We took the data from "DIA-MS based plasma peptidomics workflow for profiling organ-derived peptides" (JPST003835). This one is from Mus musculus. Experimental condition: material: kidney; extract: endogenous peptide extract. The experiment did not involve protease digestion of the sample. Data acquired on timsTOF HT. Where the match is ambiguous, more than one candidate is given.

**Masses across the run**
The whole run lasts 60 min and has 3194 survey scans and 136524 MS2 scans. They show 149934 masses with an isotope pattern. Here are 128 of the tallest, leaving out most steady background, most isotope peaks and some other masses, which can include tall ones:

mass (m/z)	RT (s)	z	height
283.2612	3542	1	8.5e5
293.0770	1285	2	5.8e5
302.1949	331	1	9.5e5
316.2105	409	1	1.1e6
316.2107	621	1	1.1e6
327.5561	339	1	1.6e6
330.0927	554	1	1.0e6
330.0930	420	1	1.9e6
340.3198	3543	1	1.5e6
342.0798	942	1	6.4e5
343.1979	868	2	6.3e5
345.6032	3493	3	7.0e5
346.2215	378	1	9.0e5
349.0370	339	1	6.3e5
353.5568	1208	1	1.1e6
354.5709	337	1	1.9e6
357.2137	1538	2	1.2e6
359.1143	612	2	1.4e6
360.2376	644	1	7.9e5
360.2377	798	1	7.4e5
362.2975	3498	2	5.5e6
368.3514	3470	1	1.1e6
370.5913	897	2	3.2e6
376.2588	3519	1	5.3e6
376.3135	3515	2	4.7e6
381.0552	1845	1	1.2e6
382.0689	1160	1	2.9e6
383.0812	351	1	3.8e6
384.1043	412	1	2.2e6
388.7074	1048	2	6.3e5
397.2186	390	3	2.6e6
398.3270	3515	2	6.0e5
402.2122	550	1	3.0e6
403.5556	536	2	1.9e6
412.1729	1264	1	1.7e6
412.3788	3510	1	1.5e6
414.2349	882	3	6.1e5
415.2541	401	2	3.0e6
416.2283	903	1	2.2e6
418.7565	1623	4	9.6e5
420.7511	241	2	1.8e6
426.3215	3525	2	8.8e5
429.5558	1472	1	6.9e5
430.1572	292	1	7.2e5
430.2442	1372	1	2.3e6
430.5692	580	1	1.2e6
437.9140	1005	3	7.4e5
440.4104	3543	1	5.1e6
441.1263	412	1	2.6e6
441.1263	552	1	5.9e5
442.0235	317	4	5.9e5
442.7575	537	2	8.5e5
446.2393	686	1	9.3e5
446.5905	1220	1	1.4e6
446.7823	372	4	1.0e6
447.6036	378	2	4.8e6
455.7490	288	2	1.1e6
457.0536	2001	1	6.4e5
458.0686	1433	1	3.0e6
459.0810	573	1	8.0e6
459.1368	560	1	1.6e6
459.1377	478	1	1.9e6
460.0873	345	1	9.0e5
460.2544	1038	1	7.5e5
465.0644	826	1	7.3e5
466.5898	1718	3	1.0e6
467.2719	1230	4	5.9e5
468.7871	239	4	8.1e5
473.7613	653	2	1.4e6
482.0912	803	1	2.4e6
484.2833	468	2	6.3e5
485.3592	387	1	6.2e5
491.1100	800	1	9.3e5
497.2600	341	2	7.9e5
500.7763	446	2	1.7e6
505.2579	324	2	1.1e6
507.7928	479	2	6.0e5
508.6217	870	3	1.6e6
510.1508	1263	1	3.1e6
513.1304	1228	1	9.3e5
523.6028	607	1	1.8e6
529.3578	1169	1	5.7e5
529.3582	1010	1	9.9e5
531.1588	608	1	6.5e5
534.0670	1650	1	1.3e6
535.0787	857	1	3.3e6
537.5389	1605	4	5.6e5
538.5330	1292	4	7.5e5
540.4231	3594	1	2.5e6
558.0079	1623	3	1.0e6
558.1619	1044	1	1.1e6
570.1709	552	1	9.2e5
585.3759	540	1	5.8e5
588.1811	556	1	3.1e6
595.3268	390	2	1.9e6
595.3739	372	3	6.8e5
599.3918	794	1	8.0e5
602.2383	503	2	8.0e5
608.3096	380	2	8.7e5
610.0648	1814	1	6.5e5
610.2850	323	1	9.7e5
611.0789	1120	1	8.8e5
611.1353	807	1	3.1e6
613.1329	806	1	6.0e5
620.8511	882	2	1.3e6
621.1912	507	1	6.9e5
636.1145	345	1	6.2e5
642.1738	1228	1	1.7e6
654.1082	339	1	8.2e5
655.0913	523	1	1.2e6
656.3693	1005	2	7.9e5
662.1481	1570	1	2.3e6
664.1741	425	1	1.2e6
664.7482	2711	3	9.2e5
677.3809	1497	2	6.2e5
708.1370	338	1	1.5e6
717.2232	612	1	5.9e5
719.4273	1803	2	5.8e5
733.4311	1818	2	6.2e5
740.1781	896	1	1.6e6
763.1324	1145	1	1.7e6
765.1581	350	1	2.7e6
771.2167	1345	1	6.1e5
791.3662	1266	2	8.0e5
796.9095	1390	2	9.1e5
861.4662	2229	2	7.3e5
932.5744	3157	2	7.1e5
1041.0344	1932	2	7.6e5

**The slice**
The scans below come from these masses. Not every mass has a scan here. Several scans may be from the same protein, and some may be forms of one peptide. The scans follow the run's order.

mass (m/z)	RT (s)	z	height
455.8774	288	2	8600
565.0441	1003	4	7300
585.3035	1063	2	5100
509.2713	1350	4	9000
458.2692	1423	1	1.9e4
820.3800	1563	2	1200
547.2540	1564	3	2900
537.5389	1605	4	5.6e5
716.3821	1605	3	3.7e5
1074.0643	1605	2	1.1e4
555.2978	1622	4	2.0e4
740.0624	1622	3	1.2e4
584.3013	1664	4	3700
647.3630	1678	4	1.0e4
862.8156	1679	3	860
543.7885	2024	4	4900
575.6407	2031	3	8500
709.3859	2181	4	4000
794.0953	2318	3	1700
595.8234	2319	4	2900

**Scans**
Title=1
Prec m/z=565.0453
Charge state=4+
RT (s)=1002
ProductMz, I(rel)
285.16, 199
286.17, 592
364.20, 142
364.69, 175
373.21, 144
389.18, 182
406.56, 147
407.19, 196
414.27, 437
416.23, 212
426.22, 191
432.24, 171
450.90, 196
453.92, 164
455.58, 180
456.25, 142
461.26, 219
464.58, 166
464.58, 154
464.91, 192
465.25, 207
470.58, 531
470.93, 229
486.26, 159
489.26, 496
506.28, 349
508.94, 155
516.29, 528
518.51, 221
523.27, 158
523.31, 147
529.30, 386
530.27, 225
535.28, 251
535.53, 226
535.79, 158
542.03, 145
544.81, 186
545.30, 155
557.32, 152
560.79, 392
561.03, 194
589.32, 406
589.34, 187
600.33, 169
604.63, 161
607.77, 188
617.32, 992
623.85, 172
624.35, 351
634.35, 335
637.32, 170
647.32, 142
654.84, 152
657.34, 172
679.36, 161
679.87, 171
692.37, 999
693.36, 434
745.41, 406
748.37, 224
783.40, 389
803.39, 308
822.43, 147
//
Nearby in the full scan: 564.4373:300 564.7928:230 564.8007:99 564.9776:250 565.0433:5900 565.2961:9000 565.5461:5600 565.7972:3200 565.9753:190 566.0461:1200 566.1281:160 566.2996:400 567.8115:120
Rank 1: AGRFGQKTGKGWYQYDKPLG
How sure: 99%
Lower-ranked matches: none found
Protein: Peroxisomal bifunctional enzyme (Ehhadh, Q9DBM2)
What each peak is: 285.16 is b3, 286.17 is y3, 364.20 is b7-H2O++, 364.69 is b7-NH3++, 373.21 is b7++, 407.19 is int YDK, 414.27 is y4, 432.24 is b4, 461.26 is a5, 489.26 is b5, 516.29 is b10++, 529.30 is y5, 535.79 is b11-H2O++, 544.81 is b11++, 560.79 is prec-NH3++++, 561.03 is prec-NH3++++ M+1, 589.32 is a6, 617.32 is b6, 692.37 is y6, 745.41 is b7, 748.37 is y13-NH3++, 783.40 is b14++, 803.39 is y7-NH3

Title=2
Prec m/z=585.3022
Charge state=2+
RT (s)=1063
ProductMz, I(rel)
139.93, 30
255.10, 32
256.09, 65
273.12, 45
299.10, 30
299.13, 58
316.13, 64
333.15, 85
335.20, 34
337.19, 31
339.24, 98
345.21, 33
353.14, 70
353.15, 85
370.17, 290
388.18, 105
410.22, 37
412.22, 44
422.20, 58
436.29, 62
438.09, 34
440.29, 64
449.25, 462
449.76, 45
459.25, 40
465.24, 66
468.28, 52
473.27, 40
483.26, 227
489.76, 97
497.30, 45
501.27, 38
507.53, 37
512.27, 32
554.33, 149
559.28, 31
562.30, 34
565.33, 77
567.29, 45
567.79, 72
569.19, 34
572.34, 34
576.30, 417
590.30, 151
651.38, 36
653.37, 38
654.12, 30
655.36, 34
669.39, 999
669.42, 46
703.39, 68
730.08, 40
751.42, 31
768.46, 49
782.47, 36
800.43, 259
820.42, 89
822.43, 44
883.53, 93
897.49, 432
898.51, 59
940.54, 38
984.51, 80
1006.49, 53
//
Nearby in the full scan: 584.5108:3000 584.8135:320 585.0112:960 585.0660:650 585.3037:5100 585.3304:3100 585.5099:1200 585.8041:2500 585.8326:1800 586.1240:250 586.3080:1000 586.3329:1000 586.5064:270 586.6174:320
Rank 1: QGSPPLKEWQ
How sure: 99%
Lower-ranked matches: none found
Protein: Peroxisomal bifunctional enzyme (Ehhadh, Q9DBM2)
What each peak is: 256.09 is b3-NH3, 273.12 is b3, 316.13 is y2-NH3, 333.15 is y2, 339.24 is int PLK, 353.14 is b4-NH3, 370.17 is b4, 410.22 is b8-H2O++, 436.29 is int PPLK, 449.25 is y7++, 468.28 is int PLKE, 512.27 is b9++, 562.30 is b6-H2O, 565.33 is int PPLKE, 576.30 is prec-H2O++, 590.30 is y4, 703.39 is y5, 800.43 is y6, 820.42 is b8-NH3, 897.49 is y7, 984.51 is y8, 1006.49 is b9-NH3

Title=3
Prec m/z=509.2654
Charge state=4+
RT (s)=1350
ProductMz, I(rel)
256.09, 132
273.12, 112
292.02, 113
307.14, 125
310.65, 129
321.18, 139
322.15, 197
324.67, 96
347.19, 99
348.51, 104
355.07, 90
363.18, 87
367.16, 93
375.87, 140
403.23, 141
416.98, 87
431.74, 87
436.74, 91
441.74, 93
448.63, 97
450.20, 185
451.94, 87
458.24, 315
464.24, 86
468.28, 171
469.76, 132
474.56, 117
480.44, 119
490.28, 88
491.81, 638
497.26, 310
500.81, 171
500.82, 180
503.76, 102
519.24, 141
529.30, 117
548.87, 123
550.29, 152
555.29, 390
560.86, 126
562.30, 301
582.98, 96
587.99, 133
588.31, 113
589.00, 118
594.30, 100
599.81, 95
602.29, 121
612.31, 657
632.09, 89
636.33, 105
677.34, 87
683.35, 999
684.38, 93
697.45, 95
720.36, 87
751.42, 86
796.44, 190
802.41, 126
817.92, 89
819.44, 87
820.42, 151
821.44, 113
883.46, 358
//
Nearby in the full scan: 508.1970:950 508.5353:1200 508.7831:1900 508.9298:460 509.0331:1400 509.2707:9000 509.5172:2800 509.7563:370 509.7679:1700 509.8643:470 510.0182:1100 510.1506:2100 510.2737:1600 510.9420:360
Rank 1: QGSPPLKEWQSLAGPHSSK
How sure: 90%
Lower-ranked matches: none found
Protein: Peroxisomal bifunctional enzyme (Ehhadh, Q9DBM2)
What each peak is: 256.09 is b3-NH3, 273.12 is b3, 321.18 is y3, 322.15 is int PHS, 363.18 is int AGPH, 450.20 is b5-NH3, 458.24 is y4, 468.28 is int PLKE, 497.26 is y10-H2O++, 503.76 is b9-NH3++, 555.29 is y5, 562.30 is b6-H2O, 587.99 is y16+++, 594.30 is y6-H2O, 612.31 is y6, 683.35 is y7, 796.44 is y8, 819.44 is b8-H2O, 820.42 is b8-NH3, 883.46 is y9

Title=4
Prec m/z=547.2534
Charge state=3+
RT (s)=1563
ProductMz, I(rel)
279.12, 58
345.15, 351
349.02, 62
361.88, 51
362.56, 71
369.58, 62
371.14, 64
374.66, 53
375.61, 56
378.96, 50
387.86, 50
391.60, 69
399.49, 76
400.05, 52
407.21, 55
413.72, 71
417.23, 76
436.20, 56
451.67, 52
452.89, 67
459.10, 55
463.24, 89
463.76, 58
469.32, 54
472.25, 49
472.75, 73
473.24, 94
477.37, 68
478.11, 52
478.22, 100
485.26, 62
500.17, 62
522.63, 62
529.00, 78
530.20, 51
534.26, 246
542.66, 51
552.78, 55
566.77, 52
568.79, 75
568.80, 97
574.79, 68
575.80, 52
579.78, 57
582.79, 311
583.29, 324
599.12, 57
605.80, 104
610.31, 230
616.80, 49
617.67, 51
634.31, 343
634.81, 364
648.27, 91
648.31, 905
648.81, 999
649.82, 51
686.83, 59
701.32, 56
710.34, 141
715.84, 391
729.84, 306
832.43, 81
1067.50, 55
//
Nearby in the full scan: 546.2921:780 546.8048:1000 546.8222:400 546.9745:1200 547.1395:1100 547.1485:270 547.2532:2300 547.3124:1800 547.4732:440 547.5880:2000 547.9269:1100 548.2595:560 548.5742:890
Rank 1: GYGWPRHVGGPMYY
How sure: 90%
Lower-ranked matches: none found
Protein: Peroxisomal bifunctional enzyme (Ehhadh, Q9DBM2)
What each peak is: 345.15 is y2, 534.26 is b10++, 582.79 is b11++, 583.29 is b11++ M+1, 648.31 is b12++, 648.81 is b12++ M+1, 710.34 is y12++, 729.84 is b13++, 1067.50 is b10

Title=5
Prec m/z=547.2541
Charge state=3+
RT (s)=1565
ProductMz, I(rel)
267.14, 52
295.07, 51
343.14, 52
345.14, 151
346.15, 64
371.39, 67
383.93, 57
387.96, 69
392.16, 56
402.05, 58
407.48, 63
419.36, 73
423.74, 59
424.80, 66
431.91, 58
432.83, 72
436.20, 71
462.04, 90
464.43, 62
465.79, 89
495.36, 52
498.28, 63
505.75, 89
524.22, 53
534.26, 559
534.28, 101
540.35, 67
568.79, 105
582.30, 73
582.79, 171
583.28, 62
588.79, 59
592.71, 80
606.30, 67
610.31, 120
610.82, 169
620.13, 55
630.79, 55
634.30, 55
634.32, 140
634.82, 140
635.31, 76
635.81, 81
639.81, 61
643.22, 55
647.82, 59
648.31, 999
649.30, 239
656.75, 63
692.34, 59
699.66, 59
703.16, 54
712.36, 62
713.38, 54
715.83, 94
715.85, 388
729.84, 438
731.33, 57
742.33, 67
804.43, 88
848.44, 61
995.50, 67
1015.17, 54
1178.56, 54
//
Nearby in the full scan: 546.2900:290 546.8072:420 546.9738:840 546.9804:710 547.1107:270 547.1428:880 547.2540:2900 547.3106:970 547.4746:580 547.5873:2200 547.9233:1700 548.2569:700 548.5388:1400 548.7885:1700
The same precursor as scan 4 and at about the same time. Shared peaks include that scan's b10++, b11++, b12++, b13++ and y2.
Rank 1: GYGWPRHVGGPMYY
How sure: 90%
Lower-ranked matches: none found
Protein: Peroxisomal bifunctional enzyme (Ehhadh, Q9DBM2)
What each peak is: 345.14 is y2, 392.16 is int PMY, 505.75 is b9++, 534.26 is b10++, 582.79 is b11++, 648.31 is b12++, 729.84 is b13++

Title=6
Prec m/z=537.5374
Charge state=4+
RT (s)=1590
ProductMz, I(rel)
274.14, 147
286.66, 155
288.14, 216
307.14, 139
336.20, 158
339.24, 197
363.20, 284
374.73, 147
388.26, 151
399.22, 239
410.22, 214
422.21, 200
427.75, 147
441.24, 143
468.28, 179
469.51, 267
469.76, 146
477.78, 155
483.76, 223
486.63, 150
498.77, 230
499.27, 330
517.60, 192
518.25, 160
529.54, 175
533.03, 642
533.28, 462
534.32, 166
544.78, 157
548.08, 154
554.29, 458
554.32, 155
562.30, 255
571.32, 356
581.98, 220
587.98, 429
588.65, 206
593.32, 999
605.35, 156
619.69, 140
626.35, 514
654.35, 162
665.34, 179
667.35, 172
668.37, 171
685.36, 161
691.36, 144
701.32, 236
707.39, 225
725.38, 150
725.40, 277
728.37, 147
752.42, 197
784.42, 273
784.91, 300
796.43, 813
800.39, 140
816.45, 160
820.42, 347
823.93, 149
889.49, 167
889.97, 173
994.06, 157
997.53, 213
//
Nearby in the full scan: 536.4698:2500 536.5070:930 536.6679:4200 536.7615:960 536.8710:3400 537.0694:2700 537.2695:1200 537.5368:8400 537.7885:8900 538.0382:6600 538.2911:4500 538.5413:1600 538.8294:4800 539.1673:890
Compared with scan 3, the neutral mass is about 113.09 Da heavier. Shifted by that mass: scan 3's y4 to 571.32 (y5 here), y5 to 668.37 (y6 here), y6 to 725.40 (y7 here), y7 to 796.43 (y8 here).
Rank 1: QGSPPLKEWQSLAGPHSSKL
How sure: 90%
Lower-ranked matches: none found
Protein: Peroxisomal bifunctional enzyme (Ehhadh, Q9DBM2)
What each peak is: 363.20 is y7++, 410.22 is b8-H2O++, 469.51 is y17++++, 469.76 is y17++++ M+1, 498.77 is y10++, 533.03 is prec-H2O++++, 533.28 is prec-NH3++++, 554.29 is y5-NH3, 562.30 is b6-H2O, 571.32 is y5, 593.32 is y16+++, 667.35 is b12-H2O++, 668.37 is y6, 707.39 is y7-H2O, 725.40 is y7, 784.42 is y14++, 784.91 is y14++ M+1, 796.43 is y8, 820.42 is b8-NH3, 889.49 is y16++

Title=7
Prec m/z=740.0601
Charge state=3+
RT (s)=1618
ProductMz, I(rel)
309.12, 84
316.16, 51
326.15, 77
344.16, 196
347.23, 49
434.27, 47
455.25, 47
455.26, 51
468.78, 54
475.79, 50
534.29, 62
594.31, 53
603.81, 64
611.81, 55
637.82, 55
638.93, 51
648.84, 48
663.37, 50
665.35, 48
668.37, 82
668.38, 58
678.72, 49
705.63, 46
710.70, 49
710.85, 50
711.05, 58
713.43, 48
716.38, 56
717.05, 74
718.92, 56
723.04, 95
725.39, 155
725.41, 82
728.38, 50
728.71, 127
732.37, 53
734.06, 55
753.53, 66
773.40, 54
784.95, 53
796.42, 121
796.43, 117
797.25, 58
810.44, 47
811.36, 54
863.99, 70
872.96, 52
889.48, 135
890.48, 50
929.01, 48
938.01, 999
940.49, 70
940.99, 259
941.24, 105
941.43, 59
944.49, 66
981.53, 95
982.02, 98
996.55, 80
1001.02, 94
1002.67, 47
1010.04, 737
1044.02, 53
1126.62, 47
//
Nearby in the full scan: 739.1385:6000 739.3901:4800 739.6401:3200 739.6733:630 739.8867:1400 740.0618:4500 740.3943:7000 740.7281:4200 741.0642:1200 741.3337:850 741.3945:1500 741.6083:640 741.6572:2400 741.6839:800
Compared with scan 6, the neutral mass is about 71.04 Da heavier. Shared peaks include that scan's y6, y7, y8 and y16++.
Rank 1: AQGSPPLKEWQSLAGPHSSKL
How sure: 99%
Lower-ranked matches: none found
Protein: Peroxisomal bifunctional enzyme (Ehhadh, Q9DBM2)
What each peak is: 326.15 is b4-H2O, 344.16 is b4, 347.23 is y3, 455.26 is y9++, 611.81 is b11++, 668.38 is y6, 716.38 is y20+++, 725.39 is y7, 734.06 is prec-H2O+++, 796.43 is y8, 889.48 is y16++, 890.48 is b9-H2O, 929.01 is y17-H2O++, 938.01 is y17++, 981.53 is y18++, 996.55 is y10, 1001.02 is y19-H2O++, 1010.04 is y19++, 1044.02 is b20++

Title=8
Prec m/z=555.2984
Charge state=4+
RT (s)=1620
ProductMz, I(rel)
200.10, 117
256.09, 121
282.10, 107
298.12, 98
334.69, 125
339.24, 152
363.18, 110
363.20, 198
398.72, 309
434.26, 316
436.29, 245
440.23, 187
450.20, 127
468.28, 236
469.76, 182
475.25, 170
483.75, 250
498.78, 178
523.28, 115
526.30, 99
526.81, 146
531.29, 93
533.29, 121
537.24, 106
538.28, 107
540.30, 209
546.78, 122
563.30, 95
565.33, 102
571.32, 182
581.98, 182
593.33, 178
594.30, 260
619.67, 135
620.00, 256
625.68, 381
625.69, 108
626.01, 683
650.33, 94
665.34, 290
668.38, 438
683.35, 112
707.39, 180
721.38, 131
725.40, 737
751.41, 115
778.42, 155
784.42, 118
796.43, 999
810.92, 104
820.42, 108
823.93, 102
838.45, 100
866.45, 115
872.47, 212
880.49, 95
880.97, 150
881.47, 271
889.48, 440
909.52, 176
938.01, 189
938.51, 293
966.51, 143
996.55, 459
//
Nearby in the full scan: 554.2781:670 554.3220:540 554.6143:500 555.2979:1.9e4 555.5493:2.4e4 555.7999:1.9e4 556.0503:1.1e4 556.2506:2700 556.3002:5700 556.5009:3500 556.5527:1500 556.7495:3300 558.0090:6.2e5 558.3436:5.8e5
Same neutral mass as scan 7, at another charge and at about the same time. Shared peaks include scan 7's y6, y7, y8, y10, y16++ and y17++.
Rank 1: AQGSPPLKEWQSLAGPHSSKL
How sure: 99%
Lower-ranked matches: none found
Protein: Peroxisomal bifunctional enzyme (Ehhadh, Q9DBM2)
What each peak is: 200.10 is b2, 334.69 is y6++, 339.24 is int PLK, 363.18 is int AGPH, 363.20 is y7++, 398.72 is y8++, 434.26 is y4, 436.29 is int PPLK, 468.28 is int PLKE, 498.78 is y10++, 523.28 is y14+++, 565.33 is int PPLKE, 571.32 is y5, 593.33 is y16+++, 625.68 is y17+++, 626.01 is y17+++ M+1, 668.38 is y6, 707.39 is y7-H2O, 725.40 is y7, 778.42 is y8-H2O, 784.42 is y14++, 796.43 is y8, 880.49 is y16-H2O++, 880.97 is y16-NH3++, 881.47 is y16-NH3++ M+1, 889.48 is y16++, 909.52 is y9, 938.01 is y17++, 938.51 is y17++ M+1, 996.55 is y10

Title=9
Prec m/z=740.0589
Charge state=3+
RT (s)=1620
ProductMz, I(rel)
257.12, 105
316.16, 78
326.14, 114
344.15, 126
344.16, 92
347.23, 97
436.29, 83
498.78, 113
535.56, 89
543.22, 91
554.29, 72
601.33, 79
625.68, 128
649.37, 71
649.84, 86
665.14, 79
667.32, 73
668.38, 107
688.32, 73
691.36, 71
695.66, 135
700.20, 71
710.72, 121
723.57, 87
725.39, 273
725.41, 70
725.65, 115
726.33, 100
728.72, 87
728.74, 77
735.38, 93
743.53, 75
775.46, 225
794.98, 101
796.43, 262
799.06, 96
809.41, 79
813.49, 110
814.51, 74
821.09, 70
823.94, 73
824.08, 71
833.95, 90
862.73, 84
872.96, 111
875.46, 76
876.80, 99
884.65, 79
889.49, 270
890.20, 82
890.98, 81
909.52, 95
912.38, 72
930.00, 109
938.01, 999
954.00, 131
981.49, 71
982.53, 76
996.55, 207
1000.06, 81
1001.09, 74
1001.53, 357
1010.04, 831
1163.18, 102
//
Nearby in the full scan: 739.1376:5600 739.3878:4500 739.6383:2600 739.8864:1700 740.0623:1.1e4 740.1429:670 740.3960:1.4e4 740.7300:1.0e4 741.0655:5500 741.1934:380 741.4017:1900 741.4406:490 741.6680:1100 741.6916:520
The same precursor as scan 7 and at about the same time. Shared peaks include scan 7's y3, y6, y7, y8, y10, y16++, y17++ and y19++.
Rank 1: AQGSPPLKEWQSLAGPHSSKL
How sure: 99%
Lower-ranked matches: none found
Protein: Peroxisomal bifunctional enzyme (Ehhadh, Q9DBM2)
What each peak is: 257.12 is b3, 316.16 is a4, 326.14 is b4-H2O, 344.15 is b4, 347.23 is y3, 436.29 is int PPLK, 498.78 is y10++, 554.29 is y5-NH3, 668.38 is y6, 725.39 is y7, 796.43 is y8, 889.49 is y16++, 909.52 is y9, 938.01 is y17++, 996.55 is y10, 1001.53 is y19-NH3++, 1010.04 is y19++

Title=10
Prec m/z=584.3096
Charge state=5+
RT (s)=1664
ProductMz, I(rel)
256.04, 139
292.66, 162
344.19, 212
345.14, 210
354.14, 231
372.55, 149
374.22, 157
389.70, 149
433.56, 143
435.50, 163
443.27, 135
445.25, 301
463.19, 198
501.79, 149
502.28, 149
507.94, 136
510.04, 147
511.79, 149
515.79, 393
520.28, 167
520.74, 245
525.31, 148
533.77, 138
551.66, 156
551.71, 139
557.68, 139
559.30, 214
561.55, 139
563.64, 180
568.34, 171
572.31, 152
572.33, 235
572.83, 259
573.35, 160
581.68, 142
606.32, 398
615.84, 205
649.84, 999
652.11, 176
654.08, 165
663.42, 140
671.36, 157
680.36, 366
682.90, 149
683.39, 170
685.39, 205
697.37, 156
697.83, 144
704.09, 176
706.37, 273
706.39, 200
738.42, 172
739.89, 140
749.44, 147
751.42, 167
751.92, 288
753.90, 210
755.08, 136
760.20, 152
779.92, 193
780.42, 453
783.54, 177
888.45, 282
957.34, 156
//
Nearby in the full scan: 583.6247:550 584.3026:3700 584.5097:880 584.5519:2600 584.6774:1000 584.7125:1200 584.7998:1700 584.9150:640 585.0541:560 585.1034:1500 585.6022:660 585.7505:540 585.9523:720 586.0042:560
Rank 1: RIHKPDPWLSEFLSQYRETHHIK
How sure: 90%
Lower-ranked matches: none found
Protein: Peroxisomal bifunctional enzyme (Ehhadh, Q9DBM2)
What each peak is: 344.19 is b8+++, 374.22 is b6++, 433.56 is y10+++, 515.79 is b8++, 520.28 is y12+++, 533.77 is y8-NH3++, 572.33 is b9++, 572.83 is b9++ M+1, 606.32 is y9++, 615.84 is b10++, 649.84 is y10++, 671.36 is b11-H2O++, 680.36 is b11++, 697.37 is y11-H2O++, 706.37 is y11++, 753.90 is b12++, 779.92 is y12++

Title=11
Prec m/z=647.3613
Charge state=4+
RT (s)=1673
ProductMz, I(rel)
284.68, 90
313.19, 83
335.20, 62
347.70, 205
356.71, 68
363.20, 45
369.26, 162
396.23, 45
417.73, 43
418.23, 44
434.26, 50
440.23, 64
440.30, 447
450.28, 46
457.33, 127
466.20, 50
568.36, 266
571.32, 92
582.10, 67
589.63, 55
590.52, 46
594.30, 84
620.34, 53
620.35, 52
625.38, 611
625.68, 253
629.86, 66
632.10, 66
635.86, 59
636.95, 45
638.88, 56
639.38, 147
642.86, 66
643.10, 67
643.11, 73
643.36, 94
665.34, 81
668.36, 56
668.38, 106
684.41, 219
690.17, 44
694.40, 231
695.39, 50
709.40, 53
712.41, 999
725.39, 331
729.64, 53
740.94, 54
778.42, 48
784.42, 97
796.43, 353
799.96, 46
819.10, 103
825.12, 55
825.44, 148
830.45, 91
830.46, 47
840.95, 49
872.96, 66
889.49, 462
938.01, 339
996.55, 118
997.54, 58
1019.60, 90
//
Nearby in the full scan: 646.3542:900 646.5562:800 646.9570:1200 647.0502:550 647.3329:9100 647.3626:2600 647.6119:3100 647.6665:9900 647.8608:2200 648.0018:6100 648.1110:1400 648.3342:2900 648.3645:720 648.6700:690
Compared with scan 8, the neutral mass is about 368.25 Da heavier. Shared peaks include scan 8's y7, y7++, y8, y10, y14++, y16++, y17++ and y17+++. Moved by the same mass: that scan's b2 to 568.36 (b5 here).
Rank 1: RLVAQGSPPLKEWQSLAGPHSSKL
How sure: 99%
Lower-ranked matches: none found
Protein: Peroxisomal bifunctional enzyme (Ehhadh, Q9DBM2)
What each peak is: 284.68 is b5++, 313.19 is b6++, 347.70 is b7-H2O++, 356.71 is b7++, 363.20 is y7++, 369.26 is b3, 396.23 is b8-H2O++, 434.26 is y4, 440.23 is int HSSK, 440.30 is b4, 568.36 is b5, 571.32 is y5, 625.38 is b6, 625.68 is y17+++, 629.86 is b12-H2O++, 638.88 is b12++, 642.86 is prec-H2O++++, 643.10 is prec-NH3++++, 643.11 is prec-H2O++++ M+1, 643.36 is prec-H2O++++ M+2, 668.38 is y6, 684.41 is a7, 694.40 is b7-H2O, 695.39 is b7-NH3, 712.41 is b7, 725.39 is y7, 778.42 is y8-H2O, 784.42 is y14++, 796.43 is y8, 819.10 is b23+++, 830.45 is b15-H2O++, 840.95 is y15++, 889.49 is y16++, 938.01 is y17++, 996.55 is y10, 1019.60 is b10

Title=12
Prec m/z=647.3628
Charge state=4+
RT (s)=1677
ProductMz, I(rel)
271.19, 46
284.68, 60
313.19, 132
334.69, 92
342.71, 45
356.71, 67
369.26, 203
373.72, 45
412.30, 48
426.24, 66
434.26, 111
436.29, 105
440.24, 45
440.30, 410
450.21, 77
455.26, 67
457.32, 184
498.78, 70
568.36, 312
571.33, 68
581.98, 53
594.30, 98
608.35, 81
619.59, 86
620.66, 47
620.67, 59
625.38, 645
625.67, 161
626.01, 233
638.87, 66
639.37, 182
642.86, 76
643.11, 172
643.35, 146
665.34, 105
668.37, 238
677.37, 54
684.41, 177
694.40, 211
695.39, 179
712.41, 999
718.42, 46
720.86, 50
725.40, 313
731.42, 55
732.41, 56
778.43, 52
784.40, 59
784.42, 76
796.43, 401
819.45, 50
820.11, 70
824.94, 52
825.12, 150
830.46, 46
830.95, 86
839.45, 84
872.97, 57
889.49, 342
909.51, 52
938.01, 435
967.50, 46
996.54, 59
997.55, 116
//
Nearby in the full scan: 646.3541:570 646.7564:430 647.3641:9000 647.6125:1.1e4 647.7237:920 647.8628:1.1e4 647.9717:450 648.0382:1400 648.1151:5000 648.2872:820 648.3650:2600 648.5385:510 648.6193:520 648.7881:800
The same precursor as scan 11 and at about the same time. Shared peaks include scan 11's y6, y7, y8, y10, y14++, y16++, y17++ and y17+++.
Rank 1: RLVAQGSPPLKEWQSLAGPHSSKL
How sure: 99%
Lower-ranked matches: none found
Protein: Peroxisomal bifunctional enzyme (Ehhadh, Q9DBM2)
What each peak is: 284.68 is b5++, 313.19 is b6++, 334.69 is y6++, 356.71 is b7++, 369.26 is b3, 412.30 is a4, 434.26 is y4, 436.29 is int PPLK, 440.30 is b4, 455.26 is y9++, 498.78 is y10++, 568.36 is b5, 571.33 is y5, 608.35 is b6-NH3, 625.38 is b6, 625.67 is y17+++, 626.01 is y17+++ M+1, 638.87 is b12++, 642.86 is prec-H2O++++, 643.11 is prec-NH3++++, 643.35 is prec-NH3++++ M+1, 668.37 is y6, 684.41 is a7, 694.40 is b7-H2O, 695.39 is b7-NH3, 712.41 is b7, 725.40 is y7, 778.43 is y8-H2O, 784.42 is y14++, 796.43 is y8, 830.46 is b15-H2O++, 830.95 is b15-NH3++, 839.45 is b15++, 889.49 is y16++, 909.51 is y9, 938.01 is y17++, 996.54 is y10

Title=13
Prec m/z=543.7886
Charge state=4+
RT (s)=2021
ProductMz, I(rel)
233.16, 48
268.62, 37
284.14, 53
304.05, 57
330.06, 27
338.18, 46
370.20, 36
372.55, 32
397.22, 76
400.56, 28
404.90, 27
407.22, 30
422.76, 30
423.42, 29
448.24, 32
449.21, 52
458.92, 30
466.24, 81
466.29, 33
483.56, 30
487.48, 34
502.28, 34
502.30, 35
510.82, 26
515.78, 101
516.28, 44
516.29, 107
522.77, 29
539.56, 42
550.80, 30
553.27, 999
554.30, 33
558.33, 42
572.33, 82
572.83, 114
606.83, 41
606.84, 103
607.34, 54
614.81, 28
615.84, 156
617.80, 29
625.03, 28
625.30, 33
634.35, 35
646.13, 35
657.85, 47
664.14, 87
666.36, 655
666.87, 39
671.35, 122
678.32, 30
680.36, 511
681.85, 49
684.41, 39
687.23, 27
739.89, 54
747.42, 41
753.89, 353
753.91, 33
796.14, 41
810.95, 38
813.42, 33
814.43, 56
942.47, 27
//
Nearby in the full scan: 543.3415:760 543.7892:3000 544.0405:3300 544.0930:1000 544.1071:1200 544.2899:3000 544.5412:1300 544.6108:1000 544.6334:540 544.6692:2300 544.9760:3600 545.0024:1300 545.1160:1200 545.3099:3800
Compared with scan 10, the neutral mass is about 745.39 Da lighter. The peaks in common include that scan's b8++, b9++, b10++, b11++ and b12++.
Rank 1: RIHKPDPWLSEFLSQYR
How sure: 99%
Lower-ranked matches: none found
Protein: Peroxisomal bifunctional enzyme (Ehhadh, Q9DBM2)
What each peak is: 397.22 is int PWL, 407.22 is y6++, 449.21 is y3-NH3, 466.24 is y3, 515.78 is b8++, 516.29 is b8++ M+1, 553.27 is y4, 572.33 is b9++, 572.83 is b9++ M+1, 606.83 is b10-H2O++, 607.34 is b10-NH3++, 615.84 is b10++, 666.36 is y5, 671.35 is b11-H2O++, 680.36 is b11++, 747.42 is b6, 753.89 is b12++, 813.42 is y6, 942.47 is y7

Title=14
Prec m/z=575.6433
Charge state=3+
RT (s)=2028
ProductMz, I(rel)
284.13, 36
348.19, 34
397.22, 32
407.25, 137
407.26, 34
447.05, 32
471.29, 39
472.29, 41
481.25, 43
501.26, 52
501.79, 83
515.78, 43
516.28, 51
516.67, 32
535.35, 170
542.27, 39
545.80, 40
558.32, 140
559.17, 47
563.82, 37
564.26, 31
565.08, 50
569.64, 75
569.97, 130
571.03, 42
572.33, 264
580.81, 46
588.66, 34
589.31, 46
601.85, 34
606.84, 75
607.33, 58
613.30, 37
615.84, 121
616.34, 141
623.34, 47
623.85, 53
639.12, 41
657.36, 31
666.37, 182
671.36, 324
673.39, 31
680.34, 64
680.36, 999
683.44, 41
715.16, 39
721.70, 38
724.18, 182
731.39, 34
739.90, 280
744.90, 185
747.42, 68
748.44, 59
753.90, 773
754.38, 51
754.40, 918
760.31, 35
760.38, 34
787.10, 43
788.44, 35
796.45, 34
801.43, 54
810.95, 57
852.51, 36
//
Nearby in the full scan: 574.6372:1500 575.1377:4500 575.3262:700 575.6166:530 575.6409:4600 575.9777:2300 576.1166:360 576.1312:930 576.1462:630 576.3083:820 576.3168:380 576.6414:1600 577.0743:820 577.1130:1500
Relative to scan 13, this peptide measures about 447.22 Da lighter. Shared peaks include scan 13's b6, b8++, b9++, b10++, b11++ and b12++.
Rank 1: RIHKPDPWLSEFLS
How sure: 99%
Lower-ranked matches: none found
Protein: Peroxisomal bifunctional enzyme (Ehhadh, Q9DBM2)
What each peak is: 348.19 is y3-H2O, 407.25 is b3, 515.78 is b8++, 516.28 is b8++ M+1, 535.35 is b4, 564.26 is y5-H2O, 569.64 is prec-H2O+++, 569.97 is prec-H2O+++ M+1, 572.33 is b9++, 606.84 is b10-H2O++, 607.33 is b10-NH3++, 615.84 is b10++, 616.34 is b10++ M+1, 671.36 is b11-H2O++, 680.36 is b11++, 744.90 is b12-H2O++, 747.42 is b6, 753.90 is b12++, 754.40 is b12++ M+1, 801.43 is b13-H2O++

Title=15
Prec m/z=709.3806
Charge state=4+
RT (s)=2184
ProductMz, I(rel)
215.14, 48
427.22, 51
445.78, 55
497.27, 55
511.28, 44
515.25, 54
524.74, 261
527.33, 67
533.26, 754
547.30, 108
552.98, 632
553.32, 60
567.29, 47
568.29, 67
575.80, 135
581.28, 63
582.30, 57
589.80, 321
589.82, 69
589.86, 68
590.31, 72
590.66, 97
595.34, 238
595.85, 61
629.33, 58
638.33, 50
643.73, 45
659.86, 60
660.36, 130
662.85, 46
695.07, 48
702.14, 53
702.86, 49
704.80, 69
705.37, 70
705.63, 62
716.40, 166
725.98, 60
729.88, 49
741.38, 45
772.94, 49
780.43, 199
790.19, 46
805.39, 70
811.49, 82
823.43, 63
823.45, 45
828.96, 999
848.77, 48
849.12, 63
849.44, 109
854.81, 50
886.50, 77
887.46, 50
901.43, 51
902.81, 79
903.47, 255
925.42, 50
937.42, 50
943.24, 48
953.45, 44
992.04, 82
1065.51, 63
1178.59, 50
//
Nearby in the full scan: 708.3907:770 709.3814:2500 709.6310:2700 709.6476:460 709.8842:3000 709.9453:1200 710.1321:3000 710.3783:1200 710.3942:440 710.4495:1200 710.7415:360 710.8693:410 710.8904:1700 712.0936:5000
Rank 1: KYYRQNPDIPQLEPSDYLRRLVA
How sure: 90%
Lower-ranked matches: none found
Protein: Peroxisomal bifunctional enzyme (Ehhadh, Q9DBM2)
What each peak is: 427.22 is b6++, 445.78 is y7++, 524.74 is b8-NH3++, 533.26 is b8++, 552.98 is y14+++, 581.28 is b9-NH3++, 589.80 is b9++, 590.66 is y15+++, 595.34 is y10++, 629.33 is b10-H2O++, 638.33 is b10++, 659.86 is y11++, 716.40 is y12++, 780.43 is y13++, 823.43 is b13++, 828.96 is y14++, 902.81 is y22+++, 1065.51 is b8, 1178.59 is b9

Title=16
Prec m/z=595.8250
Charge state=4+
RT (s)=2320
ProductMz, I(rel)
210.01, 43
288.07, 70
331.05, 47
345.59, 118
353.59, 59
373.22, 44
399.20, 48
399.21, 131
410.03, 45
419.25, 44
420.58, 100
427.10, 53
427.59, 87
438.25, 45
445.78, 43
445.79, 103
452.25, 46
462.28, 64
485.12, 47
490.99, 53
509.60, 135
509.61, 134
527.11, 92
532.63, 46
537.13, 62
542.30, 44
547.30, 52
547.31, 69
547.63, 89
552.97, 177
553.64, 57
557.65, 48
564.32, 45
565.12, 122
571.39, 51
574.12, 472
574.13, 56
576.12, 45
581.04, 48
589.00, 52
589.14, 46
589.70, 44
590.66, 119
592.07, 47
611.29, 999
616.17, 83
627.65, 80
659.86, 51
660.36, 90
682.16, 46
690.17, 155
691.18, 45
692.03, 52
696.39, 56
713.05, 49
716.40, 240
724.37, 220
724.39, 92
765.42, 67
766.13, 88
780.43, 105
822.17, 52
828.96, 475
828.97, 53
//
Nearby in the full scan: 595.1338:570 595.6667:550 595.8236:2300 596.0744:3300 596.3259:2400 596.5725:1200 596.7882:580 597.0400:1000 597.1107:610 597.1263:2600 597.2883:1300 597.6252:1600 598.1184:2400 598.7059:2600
Relative to scan 15, the neutral mass is about 454.22 Da lighter. Recurring here: scan 15's y7++, y11++, y12++, y13++, y14++, y14+++ and y15+++. Moved by the same mass: scan 15's b8 to 611.29 (b5 here), b9 to 724.37 (b6 here).
Rank 1: RQNPDIPQLEPSDYLRRLVA
How sure: 90%
Lower-ranked matches: none found
Protein: Peroxisomal bifunctional enzyme (Ehhadh, Q9DBM2)
What each peak is: 399.21 is b3, 445.78 is y7++, 552.97 is y14+++, 590.66 is y15+++, 611.29 is b5, 659.86 is y11++, 716.40 is y12++, 724.37 is b6, 780.43 is y13++, 828.96 is y14++

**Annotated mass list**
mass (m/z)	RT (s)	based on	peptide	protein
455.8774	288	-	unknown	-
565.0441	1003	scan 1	AGRFGQKTGKGWYQYDKPLG	Ehhadh
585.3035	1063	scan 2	QGSPPLKEWQ	Ehhadh
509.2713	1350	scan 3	QGSPPLKEWQSLAGPHSSK	Ehhadh
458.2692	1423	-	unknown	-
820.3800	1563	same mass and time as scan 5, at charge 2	GYGWPRHVGGPMYY	Ehhadh
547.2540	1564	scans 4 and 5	GYGWPRHVGGPMYY	Ehhadh
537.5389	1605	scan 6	QGSPPLKEWQSLAGPHSSKL	Ehhadh
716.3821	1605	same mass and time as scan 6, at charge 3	QGSPPLKEWQSLAGPHSSKL	Ehhadh
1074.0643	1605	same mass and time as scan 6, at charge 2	QGSPPLKEWQSLAGPHSSKL	Ehhadh
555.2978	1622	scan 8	AQGSPPLKEWQSLAGPHSSKL	Ehhadh
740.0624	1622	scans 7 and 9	AQGSPPLKEWQSLAGPHSSKL	Ehhadh
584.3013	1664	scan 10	RIHKPDPWLSEFLSQYRETHHIK	Ehhadh
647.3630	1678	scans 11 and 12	RLVAQGSPPLKEWQSLAGPHSSKL	Ehhadh
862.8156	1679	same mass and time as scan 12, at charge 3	RLVAQGSPPLKEWQSLAGPHSSKL	Ehhadh
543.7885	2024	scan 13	RIHKPDPWLSEFLSQYR	Ehhadh
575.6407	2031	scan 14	RIHKPDPWLSEFLS	Ehhadh
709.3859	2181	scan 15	KYYRQNPDIPQLEPSDYLRRLVA	Ehhadh
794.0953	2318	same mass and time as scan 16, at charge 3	RQNPDIPQLEPSDYLRRLVA	Ehhadh
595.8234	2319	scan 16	RQNPDIPQLEPSDYLRRLVA	Ehhadh

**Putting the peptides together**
- Scans 1, 2, 3, 4, 5, 6, 7, 8, 9, 10, 11, 12, 13, 14, 15 and 16: 12 peptides of Peroxisomal bifunctional enzyme (Ehhadh, Q9DBM2). These scans cover residues 563-605, 648-661 and 676-718 of its 718 residues.